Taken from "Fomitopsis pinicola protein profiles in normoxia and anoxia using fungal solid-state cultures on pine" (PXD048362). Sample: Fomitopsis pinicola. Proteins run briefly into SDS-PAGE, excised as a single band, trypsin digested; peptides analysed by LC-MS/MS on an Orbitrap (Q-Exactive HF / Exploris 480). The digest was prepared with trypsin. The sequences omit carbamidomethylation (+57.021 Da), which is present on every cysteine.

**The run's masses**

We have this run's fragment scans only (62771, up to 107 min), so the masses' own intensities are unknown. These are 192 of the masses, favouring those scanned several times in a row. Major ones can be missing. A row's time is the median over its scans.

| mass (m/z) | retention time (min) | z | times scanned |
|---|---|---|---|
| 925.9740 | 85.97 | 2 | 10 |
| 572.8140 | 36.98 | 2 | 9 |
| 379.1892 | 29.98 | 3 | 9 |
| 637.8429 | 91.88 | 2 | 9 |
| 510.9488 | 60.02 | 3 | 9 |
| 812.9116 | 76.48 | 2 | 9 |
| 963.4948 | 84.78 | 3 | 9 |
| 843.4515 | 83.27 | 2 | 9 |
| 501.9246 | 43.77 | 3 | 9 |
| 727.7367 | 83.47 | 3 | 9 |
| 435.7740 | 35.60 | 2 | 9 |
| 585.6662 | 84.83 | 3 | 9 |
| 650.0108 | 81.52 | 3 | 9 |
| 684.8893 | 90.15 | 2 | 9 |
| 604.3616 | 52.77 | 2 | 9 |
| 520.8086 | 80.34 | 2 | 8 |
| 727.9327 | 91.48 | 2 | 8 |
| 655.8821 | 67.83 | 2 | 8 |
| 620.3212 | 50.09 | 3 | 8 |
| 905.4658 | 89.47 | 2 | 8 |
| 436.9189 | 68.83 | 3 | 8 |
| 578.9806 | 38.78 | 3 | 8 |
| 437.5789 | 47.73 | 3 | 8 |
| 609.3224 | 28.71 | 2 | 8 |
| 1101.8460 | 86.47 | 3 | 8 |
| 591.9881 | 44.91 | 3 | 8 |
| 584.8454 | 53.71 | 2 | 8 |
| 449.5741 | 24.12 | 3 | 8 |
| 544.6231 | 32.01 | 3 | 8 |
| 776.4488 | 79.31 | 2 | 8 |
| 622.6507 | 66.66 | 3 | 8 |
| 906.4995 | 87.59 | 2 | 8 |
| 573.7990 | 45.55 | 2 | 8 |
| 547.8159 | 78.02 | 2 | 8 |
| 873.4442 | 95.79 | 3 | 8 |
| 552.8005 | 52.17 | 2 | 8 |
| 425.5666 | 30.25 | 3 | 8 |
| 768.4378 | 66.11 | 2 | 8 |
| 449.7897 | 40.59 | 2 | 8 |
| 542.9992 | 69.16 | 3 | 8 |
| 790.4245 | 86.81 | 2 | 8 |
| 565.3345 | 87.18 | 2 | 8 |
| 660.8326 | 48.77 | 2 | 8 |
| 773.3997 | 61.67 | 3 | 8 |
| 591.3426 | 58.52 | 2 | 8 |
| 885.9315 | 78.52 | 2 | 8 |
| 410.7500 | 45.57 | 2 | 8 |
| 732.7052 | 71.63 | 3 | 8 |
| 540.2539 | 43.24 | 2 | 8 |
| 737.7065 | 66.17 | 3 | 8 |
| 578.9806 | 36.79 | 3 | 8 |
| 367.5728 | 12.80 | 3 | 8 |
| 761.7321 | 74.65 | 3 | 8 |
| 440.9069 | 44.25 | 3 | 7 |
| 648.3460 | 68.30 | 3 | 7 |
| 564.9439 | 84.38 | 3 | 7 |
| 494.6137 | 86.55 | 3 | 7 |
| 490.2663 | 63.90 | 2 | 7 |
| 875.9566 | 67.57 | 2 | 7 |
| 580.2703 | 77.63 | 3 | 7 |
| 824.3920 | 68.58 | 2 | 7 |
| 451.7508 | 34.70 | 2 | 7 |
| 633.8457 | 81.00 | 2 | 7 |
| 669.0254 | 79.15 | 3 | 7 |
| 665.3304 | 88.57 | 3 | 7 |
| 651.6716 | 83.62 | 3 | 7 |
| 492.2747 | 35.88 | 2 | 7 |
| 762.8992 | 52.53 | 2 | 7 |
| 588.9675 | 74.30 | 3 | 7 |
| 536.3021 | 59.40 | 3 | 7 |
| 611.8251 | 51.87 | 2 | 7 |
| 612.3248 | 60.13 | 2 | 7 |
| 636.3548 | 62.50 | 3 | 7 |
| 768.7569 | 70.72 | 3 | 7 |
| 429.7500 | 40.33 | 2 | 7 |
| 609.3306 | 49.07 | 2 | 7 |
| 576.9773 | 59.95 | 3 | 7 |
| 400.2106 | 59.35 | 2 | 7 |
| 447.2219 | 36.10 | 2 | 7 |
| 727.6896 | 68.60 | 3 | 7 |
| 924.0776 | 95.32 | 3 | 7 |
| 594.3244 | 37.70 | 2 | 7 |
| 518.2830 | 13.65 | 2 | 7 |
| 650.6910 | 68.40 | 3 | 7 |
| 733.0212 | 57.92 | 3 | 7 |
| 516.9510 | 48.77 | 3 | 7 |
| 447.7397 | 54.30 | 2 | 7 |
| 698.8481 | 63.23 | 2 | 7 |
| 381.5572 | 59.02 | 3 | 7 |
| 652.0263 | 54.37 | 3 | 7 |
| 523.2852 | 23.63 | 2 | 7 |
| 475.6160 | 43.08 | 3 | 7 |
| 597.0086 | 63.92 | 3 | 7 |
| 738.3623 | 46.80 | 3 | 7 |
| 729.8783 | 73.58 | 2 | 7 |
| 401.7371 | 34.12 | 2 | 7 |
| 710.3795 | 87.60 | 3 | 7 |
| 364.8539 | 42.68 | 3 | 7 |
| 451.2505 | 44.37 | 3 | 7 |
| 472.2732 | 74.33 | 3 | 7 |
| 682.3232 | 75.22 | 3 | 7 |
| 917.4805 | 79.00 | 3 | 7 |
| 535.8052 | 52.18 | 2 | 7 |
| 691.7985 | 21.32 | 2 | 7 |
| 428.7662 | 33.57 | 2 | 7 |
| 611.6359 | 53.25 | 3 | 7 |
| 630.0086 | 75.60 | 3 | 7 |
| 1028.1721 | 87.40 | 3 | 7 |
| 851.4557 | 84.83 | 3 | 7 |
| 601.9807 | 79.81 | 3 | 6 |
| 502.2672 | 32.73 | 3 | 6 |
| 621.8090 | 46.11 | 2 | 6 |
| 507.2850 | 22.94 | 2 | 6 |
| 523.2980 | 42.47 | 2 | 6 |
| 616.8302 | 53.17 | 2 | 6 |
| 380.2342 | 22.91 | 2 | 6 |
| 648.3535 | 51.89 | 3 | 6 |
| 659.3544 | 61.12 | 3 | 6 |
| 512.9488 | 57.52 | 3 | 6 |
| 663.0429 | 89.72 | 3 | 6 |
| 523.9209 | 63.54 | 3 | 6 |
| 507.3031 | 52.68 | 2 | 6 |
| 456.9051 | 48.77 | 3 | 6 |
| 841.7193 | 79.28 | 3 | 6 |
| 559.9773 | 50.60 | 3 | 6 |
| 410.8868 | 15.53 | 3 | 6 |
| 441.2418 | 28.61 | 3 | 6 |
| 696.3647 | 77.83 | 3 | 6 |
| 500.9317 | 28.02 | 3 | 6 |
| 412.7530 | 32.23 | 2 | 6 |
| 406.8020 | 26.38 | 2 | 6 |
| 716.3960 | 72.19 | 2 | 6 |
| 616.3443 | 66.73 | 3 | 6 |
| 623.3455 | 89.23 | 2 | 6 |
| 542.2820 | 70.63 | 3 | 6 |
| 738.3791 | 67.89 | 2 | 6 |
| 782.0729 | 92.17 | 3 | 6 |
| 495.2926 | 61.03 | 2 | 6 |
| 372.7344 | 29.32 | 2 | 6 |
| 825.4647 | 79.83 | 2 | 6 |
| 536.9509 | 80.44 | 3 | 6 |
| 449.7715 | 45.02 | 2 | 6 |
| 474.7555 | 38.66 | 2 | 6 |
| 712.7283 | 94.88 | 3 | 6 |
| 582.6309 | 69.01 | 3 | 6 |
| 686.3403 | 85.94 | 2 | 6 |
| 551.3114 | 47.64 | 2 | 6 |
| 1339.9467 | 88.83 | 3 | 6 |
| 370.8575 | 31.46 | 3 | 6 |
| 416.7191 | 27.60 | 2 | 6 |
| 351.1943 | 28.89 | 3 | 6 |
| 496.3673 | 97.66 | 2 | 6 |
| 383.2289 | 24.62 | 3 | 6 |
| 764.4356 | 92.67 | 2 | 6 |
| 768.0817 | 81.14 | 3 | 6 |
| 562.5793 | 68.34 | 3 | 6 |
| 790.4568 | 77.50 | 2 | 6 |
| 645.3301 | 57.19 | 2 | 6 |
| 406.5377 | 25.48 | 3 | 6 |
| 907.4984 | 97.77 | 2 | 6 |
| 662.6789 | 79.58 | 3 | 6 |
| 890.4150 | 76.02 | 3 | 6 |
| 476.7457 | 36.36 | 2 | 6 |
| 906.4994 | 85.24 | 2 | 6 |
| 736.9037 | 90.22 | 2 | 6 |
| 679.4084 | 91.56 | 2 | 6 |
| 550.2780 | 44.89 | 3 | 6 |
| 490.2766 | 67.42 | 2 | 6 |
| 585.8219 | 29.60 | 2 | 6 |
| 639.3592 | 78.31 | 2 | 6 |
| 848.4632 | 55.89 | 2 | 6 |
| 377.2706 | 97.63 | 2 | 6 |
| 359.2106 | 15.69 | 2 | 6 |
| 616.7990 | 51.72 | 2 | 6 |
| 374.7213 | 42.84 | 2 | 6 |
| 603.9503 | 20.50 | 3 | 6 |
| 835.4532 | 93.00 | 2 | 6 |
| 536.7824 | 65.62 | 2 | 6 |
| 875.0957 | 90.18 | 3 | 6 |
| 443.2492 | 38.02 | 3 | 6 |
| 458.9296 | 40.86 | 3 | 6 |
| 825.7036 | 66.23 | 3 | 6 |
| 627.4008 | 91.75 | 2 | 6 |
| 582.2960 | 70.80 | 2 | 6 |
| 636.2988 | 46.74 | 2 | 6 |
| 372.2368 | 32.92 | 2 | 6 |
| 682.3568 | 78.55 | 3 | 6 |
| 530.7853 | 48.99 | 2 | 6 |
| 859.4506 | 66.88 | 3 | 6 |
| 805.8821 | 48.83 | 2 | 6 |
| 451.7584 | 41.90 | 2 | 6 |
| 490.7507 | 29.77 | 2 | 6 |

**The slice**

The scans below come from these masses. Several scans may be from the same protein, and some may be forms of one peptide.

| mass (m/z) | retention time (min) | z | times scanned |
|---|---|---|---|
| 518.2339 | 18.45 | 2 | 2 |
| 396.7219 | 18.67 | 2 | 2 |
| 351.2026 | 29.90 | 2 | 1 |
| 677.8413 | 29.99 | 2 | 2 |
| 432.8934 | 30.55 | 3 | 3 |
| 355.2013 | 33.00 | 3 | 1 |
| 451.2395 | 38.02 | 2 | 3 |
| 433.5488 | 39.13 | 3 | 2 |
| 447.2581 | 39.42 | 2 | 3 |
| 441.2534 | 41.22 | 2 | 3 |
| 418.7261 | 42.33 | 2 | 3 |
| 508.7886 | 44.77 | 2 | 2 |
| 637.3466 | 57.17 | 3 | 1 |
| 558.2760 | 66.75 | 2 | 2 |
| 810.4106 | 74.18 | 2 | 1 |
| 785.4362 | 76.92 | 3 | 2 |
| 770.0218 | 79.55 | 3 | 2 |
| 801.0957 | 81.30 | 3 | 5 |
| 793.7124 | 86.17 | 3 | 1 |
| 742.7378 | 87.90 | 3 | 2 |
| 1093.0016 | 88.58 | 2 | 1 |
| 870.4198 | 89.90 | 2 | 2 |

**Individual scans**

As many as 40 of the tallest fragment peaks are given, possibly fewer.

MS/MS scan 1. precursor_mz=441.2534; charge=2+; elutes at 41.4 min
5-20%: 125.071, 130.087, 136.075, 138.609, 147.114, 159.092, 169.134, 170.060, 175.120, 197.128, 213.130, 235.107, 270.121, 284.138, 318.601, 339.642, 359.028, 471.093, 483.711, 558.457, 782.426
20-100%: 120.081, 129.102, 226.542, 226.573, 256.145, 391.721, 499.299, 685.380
Peptide candidates: {"VPWGPVAR": 0.75}
Protein: Amidohydrolase-related domain-containing protein (FOMPIDRAFT_85725, S8E1X4, Fomitopsis schrenkii), if the peptide is right
Peak identities:
mz,ion
175.120,y1
499.299,y5
685.380,y6
782.426,y7
391.721,y7++
197.128,b2
213.130,y4-NH3++
169.134,a2
159.092,immonium W

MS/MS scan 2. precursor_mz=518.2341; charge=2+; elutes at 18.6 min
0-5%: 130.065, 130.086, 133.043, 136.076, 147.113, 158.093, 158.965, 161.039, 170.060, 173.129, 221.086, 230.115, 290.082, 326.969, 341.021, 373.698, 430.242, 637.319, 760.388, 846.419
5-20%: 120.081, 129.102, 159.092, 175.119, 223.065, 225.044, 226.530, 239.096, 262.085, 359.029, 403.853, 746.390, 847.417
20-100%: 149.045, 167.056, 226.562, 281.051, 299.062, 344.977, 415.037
Peptide candidates: no peptide assigned

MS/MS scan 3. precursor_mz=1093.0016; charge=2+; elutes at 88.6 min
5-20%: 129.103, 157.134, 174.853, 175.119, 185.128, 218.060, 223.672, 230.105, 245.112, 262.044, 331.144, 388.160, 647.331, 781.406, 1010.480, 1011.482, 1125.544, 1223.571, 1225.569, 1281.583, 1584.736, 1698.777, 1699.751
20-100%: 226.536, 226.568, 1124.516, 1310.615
Peptide candidates: {"CGLGVDCLSVNGGDIFSQMR": 0.90}
Protein: Amidohydrolase-related domain-containing protein (FOMPIDRAFT_85725, S8E1X4, Fomitopsis schrenkii)
Peak identities:
mz,ion
175.119,y1
781.406,y6
1010.480,y9
1124.516,y10
1223.571,y11
1310.615,y12
1698.777,y15
218.060,b2
331.144,b3
388.160,b4

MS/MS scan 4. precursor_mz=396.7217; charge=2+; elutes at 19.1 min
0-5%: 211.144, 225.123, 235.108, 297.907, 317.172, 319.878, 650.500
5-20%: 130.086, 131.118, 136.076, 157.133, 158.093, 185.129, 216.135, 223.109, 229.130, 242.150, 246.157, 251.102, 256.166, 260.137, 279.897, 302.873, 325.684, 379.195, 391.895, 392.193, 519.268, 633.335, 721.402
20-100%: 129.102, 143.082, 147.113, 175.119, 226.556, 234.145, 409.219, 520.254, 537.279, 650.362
Peptide candidates: {"AALQYAR": 0.99}
Protein: Amidohydrolase-related domain-containing protein (FOMPIDRAFT_85725, S8E1X4, Fomitopsis schrenkii)
Peak identities:
mz,ion
175.119,y1
246.157,y2
409.219,y3
537.279,y4
650.362,y5
325.684,y5++
721.402,y6
143.082,b2
256.166,b3
158.093,y1-NH3
229.130,y2-NH3
392.193,y3-NH3
519.268,y4-H2O
520.254,y4-NH3
633.335,y5-NH3
317.172,y5-NH3++
157.133,AL-CO internal
185.129,AL internal
235.108,YA internal
242.150,LQ internal
136.076,immonium Y

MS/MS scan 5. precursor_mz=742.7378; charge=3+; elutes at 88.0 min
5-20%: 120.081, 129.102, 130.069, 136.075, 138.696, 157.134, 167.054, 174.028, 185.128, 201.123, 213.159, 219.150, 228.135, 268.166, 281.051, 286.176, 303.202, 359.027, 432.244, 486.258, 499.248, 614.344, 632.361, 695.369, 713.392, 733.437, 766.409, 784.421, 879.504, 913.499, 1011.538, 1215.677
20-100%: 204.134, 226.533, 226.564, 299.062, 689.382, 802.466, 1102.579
Peptide candidates: {"LATLGGAEALNLGDQIGSIEVGK": 0.99}
Protein: Amidohydrolase-related domain-containing protein (FOMPIDRAFT_85725, S8E1X4, Fomitopsis schrenkii)
Peak identities:
mz,ion
204.134,y2
303.202,y3
432.244,y4
632.361,y6
689.382,y7
802.466,y8
1102.579,y11
185.128,b2
286.176,b3
784.421,b9
1011.538,b11
129.102,y1-H2O
614.344,y6-H2O
913.499,y9-NH3
268.166,b3-H2O
695.369,b8-H2O
766.409,b9-H2O
157.134,a2
201.123,SI internal
228.135,LN internal

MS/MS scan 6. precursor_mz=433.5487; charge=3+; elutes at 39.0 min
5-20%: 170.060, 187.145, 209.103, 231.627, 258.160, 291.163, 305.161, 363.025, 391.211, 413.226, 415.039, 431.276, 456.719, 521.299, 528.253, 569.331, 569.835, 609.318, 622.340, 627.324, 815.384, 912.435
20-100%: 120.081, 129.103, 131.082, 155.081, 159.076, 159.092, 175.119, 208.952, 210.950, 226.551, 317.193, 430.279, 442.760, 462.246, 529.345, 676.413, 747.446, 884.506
Peptide candidates: {"WVTPGMVDTHR": 0.99}
Protein: Amidohydrolase-related domain-containing protein (FOMPIDRAFT_85725, S8E1X4, Fomitopsis schrenkii)
Peak identities:
mz,ion
175.119,y1
413.226,y3
528.253,y4
627.324,y5
815.384,y7
912.435,y8
456.719,y8++
609.318,y5-H2O
305.161,y5-H2O++
258.160,a2
159.092,immonium W

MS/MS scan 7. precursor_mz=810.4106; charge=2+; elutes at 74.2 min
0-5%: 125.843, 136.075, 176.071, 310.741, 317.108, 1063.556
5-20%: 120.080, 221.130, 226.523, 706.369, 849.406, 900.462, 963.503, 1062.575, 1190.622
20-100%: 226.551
Peptide candidates: {"SDNLGAVSGLAAQFGGR": 0.90}
Protein: ACT domain-containing protein (FOMPIDRAFT_1130827, S8DYQ0, Fomitopsis schrenkii)
Peak identities:
mz,ion
706.369,y7
963.503,y10
1062.575,y11
1190.622,y13
317.108,b3
120.080,immonium F

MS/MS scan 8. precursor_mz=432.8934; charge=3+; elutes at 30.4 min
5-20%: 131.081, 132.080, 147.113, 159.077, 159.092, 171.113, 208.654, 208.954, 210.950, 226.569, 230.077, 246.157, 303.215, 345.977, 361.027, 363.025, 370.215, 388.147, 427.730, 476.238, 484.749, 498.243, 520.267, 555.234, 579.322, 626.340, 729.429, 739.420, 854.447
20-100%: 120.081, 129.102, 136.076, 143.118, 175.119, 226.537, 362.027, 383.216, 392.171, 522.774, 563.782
Peptide candidates: no reliable match

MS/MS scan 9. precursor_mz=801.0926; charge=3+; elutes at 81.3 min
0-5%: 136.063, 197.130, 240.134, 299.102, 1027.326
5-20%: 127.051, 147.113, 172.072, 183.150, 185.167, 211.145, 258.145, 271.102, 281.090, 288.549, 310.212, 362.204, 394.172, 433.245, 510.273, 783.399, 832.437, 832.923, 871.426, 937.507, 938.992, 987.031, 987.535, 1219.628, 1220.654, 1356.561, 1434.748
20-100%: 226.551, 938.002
Peptide candidates: {"GNGSIVPLVMDVTDKESIIASQK": 0.90}
Protein: NAD-binding protein (FOMPIDRAFT_1026145, S8F6J1, Fomitopsis schrenkii)
Peak identities:
mz,ion
147.113,y1
362.204,y3
433.245,y4
832.437,y15++
937.507,y17++
987.031,y18++
172.072,b2
258.145,y2-NH3
299.102,b4-NH3
510.273,b6-H2O
310.212,IVP internal
938.002,y17++ isotope
987.535,y18++ isotope

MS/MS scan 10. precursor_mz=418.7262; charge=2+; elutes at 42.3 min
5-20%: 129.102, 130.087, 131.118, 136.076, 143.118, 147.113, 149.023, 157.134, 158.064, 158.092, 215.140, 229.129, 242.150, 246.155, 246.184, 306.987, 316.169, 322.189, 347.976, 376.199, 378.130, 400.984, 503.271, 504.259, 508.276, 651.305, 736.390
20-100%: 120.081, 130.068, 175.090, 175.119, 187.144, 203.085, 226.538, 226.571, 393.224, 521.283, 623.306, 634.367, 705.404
Peptide candidates: {"MALQFAR": 0.99}
Protein: Amidohydrolase-related domain-containing protein (FOMPIDRAFT_85725, S8E1X4, Fomitopsis schrenkii)
Peak identities:
mz,ion
175.119,y1
246.155,y2
393.224,y3
521.283,y4
634.367,y5
705.404,y6
203.085,b2
316.169,b3
158.092,y1-NH3
229.129,y2-NH3
376.199,y3-NH3
503.271,y4-H2O
504.259,y4-NH3
175.090,a2
242.150,LQ internal
120.081,immonium F

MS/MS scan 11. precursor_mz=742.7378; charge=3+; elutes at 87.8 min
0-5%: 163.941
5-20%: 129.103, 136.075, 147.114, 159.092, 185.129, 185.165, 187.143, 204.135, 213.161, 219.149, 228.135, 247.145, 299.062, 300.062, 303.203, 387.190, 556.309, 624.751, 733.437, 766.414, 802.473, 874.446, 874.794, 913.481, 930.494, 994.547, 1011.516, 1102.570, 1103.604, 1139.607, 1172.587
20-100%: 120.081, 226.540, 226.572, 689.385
The same precursor as scan 5 and at about the same time. Shared peaks include that scan's b2, y2, y3, y7, y8 and y11.
Peptide candidates: {"LATLGGAEALNLGDQIGSIEVGK": 0.90}
Protein: Amidohydrolase-related domain-containing protein (FOMPIDRAFT_85725, S8E1X4, Fomitopsis schrenkii)
Peak identities:
mz,ion
147.114,y1
204.135,y2
303.203,y3
689.385,y7
802.473,y8
1102.570,y11
185.129,b2
129.103,y1-H2O
766.414,b9-H2O

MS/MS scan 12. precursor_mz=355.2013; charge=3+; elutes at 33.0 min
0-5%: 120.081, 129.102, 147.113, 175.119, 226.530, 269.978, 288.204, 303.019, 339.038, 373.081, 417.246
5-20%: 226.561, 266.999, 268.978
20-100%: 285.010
Peptide candidates: {"KTNGVFELR": 0.90}
Protein: Sterol-binding-like protein (DAEQUDRAFT_743286, A0A165T7L2, Daedalea quercina)
Peak identities:
mz,ion
175.119,y1
288.204,y2
417.246,y3
120.081,immonium F

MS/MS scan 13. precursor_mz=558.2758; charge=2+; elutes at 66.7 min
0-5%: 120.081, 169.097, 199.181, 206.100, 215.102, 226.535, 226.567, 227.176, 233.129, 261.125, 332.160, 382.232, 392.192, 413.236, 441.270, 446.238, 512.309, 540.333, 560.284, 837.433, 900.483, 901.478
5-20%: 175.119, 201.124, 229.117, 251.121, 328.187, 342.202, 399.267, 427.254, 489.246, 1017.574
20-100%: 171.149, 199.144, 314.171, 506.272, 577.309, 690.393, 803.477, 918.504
Peptide candidates: {"MFATEFELK": 0.60}
Protein: NAD-binding protein (FOMPIDRAFT_1026145, S8F6J1, Fomitopsis schrenkii), if the peptide is right
Peak identities:
mz,ion
837.433,y7
251.121,a2
120.081,immonium F

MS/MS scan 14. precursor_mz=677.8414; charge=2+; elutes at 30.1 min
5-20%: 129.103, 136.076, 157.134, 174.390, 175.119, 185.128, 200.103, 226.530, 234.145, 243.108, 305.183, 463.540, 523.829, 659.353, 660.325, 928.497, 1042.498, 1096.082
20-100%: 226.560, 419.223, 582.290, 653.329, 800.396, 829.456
Peptide candidates: {"LAQNQFAYNASK": 0.99}
Protein: NAD-binding protein (FOMPIDRAFT_1026145, S8F6J1, Fomitopsis schrenkii)
Peak identities:
mz,ion
234.145,y2
305.183,y3
419.223,y4
582.290,y5
653.329,y6
800.396,y7
1042.498,y9
185.128,b2
129.103,y1-H2O
157.134,a2
136.076,immonium Y

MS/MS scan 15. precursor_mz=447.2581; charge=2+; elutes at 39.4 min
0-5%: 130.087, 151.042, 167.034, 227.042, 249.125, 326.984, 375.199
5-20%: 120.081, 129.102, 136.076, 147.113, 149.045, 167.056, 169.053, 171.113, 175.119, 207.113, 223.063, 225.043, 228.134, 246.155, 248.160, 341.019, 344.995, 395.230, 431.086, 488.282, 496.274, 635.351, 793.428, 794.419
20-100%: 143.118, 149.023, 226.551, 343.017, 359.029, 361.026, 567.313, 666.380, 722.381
Peptide candidates: {"GGIVATFTK": 0.99}
Protein: Amidohydrolase-related domain-containing protein (FOMPIDRAFT_85725, S8E1X4, Fomitopsis schrenkii)
Peak identities:
mz,ion
147.113,y1
248.160,y2
395.230,y3
496.274,y4
567.313,y5
666.380,y6
228.134,b3
129.102,y1-H2O
130.087,y1-NH3
120.081,immonium F
Likely also present: VASFLEAR (2+, m/z 446.75): b2 171.113, y1 175.119, y2 246.155, y3 375.199, y4 488.282, y5 635.351, y6 722.381

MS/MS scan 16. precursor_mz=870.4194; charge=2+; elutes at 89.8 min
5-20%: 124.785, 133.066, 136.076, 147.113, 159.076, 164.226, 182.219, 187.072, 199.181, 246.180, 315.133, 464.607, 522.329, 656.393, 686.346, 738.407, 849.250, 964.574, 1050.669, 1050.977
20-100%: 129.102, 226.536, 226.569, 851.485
Peptide candidates: {"GEQCDWLLSEYLVK": 0.99}
Protein: Amidohydrolase-related domain-containing protein (FOMPIDRAFT_85725, S8E1X4, Fomitopsis schrenkii)
Peak identities:
mz,ion
147.113,y1
246.180,y2
522.329,y4
738.407,y6
851.485,y7
964.574,y8
187.072,b2
315.133,b3
129.102,y1-H2O
159.076,a2
136.076,immonium Y

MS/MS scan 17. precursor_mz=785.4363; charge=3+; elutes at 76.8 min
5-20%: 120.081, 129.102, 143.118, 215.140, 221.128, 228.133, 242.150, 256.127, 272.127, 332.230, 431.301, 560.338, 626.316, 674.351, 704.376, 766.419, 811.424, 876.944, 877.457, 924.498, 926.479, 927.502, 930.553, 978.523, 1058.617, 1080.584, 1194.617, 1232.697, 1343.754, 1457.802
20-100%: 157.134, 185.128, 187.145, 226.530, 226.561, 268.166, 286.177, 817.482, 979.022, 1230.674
Against scan 5, this peptide measures about 128.10 Da heavier. Recurring here: scan 5's b2 and b3. Shifted by that mass: scan 5's y2 to 332.230 (y3 here), y3 to 431.301 (y4 here), y4 to 560.338 (y5 here), y7 to 817.482 (y8 here), y8 to 930.553 (y9 here).
Peptide candidates: {"LATLGGAEALNLGDQIGSIEVGKK": 0.99}
Protein: Amidohydrolase-related domain-containing protein (FOMPIDRAFT_85725, S8E1X4, Fomitopsis schrenkii)
Peak identities:
mz,ion
332.230,y3
431.301,y4
560.338,y5
817.482,y8
930.553,y9
1058.617,y10
1230.674,y12
1343.754,y13
1457.802,y14
978.523,y20++
185.128,b2
286.177,b3
129.102,y1-H2O
877.457,y17-NH3++
268.166,b3-H2O
766.419,b9-H2O
157.134,a2
187.145,TL-CO internal
215.140,TL internal
228.133,LN internal
242.150,QI internal
272.127,AEA internal
979.022,y20++ isotope

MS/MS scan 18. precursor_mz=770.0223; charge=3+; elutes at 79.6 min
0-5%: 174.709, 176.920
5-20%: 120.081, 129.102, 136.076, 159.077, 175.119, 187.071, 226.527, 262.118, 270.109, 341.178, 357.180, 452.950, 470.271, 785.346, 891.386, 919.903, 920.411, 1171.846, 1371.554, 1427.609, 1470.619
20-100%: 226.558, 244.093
Peptide candidates: {"DAGLLGPDVVFSHCNCLYDR": 0.90}
Protein: Amidohydrolase-related domain-containing protein (FOMPIDRAFT_85725, S8E1X4, Fomitopsis schrenkii)
Peak identities:
mz,ion
175.119,y1
1371.554,y10
1470.619,y11
785.346,y12++
891.386,y14++
919.903,y15++
187.071,b2
244.093,b3
357.180,b4
159.077,a2
270.109,GPD internal
120.081,immonium F
136.076,immonium Y
920.411,y15++ isotope

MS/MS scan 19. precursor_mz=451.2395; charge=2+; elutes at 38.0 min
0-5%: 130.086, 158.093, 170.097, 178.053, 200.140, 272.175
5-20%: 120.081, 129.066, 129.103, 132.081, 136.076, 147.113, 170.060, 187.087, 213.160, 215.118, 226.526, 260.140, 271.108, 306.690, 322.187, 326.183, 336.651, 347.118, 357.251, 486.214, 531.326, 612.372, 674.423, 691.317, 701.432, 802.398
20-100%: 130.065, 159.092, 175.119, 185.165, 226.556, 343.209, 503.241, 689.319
Peptide candidates: {"VIWCPAR": 0.99}
Protein: Amidohydrolase-related domain-containing protein (FOMPIDRAFT_85725, S8E1X4, Fomitopsis schrenkii)
Peak identities:
mz,ion
175.119,y1
343.209,y3
503.241,y4
689.319,y5
802.398,y6
213.160,b2
158.093,y1-NH3
326.183,y3-NH3
486.214,y4-NH3
336.651,y5-NH3++
185.165,a2
347.118,WC internal
159.092,immonium W

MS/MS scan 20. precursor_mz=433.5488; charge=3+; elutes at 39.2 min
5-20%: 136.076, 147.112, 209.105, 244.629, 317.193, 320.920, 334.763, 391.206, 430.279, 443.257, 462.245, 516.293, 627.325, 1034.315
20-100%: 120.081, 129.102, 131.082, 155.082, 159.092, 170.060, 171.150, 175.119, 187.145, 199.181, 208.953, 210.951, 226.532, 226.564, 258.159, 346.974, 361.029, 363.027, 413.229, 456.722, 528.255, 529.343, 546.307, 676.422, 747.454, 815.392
The same precursor as scan 6 and at about the same time. Shared peaks include that scan's y1, y3, y4, y5, y7 and y8++.
Peptide candidates: {"WVTPGMVDTHR": 0.99}
Protein: Amidohydrolase-related domain-containing protein (FOMPIDRAFT_85725, S8E1X4, Fomitopsis schrenkii)
Peak identities:
mz,ion
175.119,y1
413.229,y3
528.255,y4
627.325,y5
815.392,y7
456.722,y8++
258.159,a2
159.092,immonium W

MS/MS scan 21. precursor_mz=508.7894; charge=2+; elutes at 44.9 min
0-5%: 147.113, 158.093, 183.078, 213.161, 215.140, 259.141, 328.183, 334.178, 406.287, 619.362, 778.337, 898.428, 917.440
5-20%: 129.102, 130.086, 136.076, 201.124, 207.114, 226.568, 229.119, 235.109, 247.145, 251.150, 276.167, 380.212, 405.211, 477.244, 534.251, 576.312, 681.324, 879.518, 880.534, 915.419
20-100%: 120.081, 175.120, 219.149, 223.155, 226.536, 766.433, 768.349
Peptide candidates: {"HIFMTVLR": 0.80}
Protein: Amidohydrolase-related domain-containing protein (FOMPIDRAFT_85725, S8E1X4, Fomitopsis schrenkii), if the peptide is right
Peak identities:
mz,ion
175.120,y1
619.362,y5
766.433,y6
879.518,y7
251.150,b2
158.093,y1-NH3
380.212,b3-H2O
223.155,a2
120.081,immonium F
Likely also present: VFSFEETR (2+, m/z 507.75): b2 247.145, y2 276.167, b3 334.178, y3 405.211, y4 534.251, y5 681.324, y7 915.419

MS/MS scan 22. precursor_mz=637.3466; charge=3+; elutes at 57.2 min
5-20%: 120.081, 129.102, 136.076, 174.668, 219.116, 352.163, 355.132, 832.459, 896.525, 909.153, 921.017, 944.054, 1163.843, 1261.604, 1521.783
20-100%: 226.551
Peptide candidates: {"GGHADAPPPLTPAQALQLR": 0.60}
Protein: ACT domain-containing protein (FOMPIDRAFT_1130827, S8DYQ0, Fomitopsis schrenkii), if the peptide is right
Peak identities:
mz,ion
896.525,y8
352.163,b8++

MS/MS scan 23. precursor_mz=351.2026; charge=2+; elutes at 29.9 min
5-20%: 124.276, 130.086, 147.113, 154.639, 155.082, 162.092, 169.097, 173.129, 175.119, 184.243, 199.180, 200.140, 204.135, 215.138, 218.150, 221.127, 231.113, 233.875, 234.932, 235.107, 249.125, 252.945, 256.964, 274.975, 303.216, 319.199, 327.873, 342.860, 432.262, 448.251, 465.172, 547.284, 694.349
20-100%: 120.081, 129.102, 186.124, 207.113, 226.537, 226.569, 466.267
Peptide candidates: no peptide assigned

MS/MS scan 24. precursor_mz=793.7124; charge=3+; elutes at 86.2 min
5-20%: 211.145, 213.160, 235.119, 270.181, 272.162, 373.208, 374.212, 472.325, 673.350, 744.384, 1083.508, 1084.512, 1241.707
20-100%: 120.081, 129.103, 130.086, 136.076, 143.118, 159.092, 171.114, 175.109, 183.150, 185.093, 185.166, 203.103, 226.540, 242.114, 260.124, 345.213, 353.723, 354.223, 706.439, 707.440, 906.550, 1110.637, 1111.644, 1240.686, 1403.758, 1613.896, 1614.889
Peptide candidates: {"EKLEEVWNQWYEACGAPRL as its M+1 isotope": 0.55}
Protein: Amidohydrolase-related domain-containing protein (FOMPIDRAFT_85725, S8E1X4, Fomitopsis schrenkii), if the peptide is right
Peak identities:
mz,ion
673.350,y6
744.384,y7
136.076,immonium Y
159.092,immonium W

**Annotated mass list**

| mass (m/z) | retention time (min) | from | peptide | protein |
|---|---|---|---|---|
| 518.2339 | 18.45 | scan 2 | unassigned | - |
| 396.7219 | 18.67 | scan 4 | AALQYAR | Amidohydrolase-related domain-containing protein (S8E1X4) |
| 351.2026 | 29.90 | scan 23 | unassigned | - |
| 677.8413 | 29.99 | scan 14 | LAQNQFAYNASK | NAD-binding protein (S8F6J1) |
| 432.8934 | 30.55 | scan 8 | unassigned | - |
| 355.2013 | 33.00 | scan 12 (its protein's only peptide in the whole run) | KTNGVFELR | Sterol-binding-like protein (A0A165T7L2) (rests on one peptide) |
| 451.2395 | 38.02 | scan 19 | VIWCPAR | Amidohydrolase-related domain-containing protein (S8E1X4) |
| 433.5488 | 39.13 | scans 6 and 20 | WVTPGMVDTHR | Amidohydrolase-related domain-containing protein (S8E1X4) |
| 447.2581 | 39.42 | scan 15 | GGIVATFTK | Amidohydrolase-related domain-containing protein (S8E1X4) |
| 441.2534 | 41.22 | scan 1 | VPWGPVAR (uncertain) | Amidohydrolase-related domain-containing protein (S8E1X4), if the peptide is right |
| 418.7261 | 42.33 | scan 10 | MALQFAR | Amidohydrolase-related domain-containing protein (S8E1X4) |
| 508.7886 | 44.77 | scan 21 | HIFMTVLR (uncertain) | Amidohydrolase-related domain-containing protein (S8E1X4), if the peptide is right |
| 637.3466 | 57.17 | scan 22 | GGHADAPPPLTPAQALQLR (uncertain) | ACT domain-containing protein (S8DYQ0), if the peptide is right |
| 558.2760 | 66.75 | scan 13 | MFATEFELK (uncertain) | NAD-binding protein (S8F6J1), if the peptide is right |
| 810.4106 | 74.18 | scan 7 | SDNLGAVSGLAAQFGGR | ACT domain-containing protein (S8DYQ0) |
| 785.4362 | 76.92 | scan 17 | LATLGGAEALNLGDQIGSIEVGKK | Amidohydrolase-related domain-containing protein (S8E1X4) |
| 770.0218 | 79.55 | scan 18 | DAGLLGPDVVFSHCNCLYDR | Amidohydrolase-related domain-containing protein (S8E1X4) |
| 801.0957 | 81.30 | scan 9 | GNGSIVPLVMDVTDKESIIASQK | NAD-binding protein (S8F6J1) |
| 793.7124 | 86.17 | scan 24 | EKLEEVWNQWYEACGAPRL as its M+1 isotope (uncertain) | Amidohydrolase-related domain-containing protein (S8E1X4), if the peptide is right |
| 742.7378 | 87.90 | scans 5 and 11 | LATLGGAEALNLGDQIGSIEVGK | Amidohydrolase-related domain-containing protein (S8E1X4) |
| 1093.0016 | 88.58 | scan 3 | CGLGVDCLSVNGGDIFSQMR | Amidohydrolase-related domain-containing protein (S8E1X4) |
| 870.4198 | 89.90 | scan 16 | GEQCDWLLSEYLVK | Amidohydrolase-related domain-containing protein (S8E1X4) |

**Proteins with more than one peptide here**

- Scans 3, 4, 5, 6, 10, 11, 15, 16, 17, 18, 19 and 20: 10 peptides of Amidohydrolase-related domain-containing protein (FOMPIDRAFT_85725, S8E1X4, Fomitopsis schrenkii). These scans cover residues 7-15, 56-66, 75-88, 146-152, 215-221, 243-262, 307-333 and 361-384 of its 476 residues. Scans 1, 21 and 24 may belong here too.
- Scans 9 and 14: 2 peptides of NAD-binding protein (FOMPIDRAFT_1026145, S8F6J1, Fomitopsis schrenkii). These scans cover residues 65-87 and 188-199 of its 299 residues. Scan 13 may belong here too.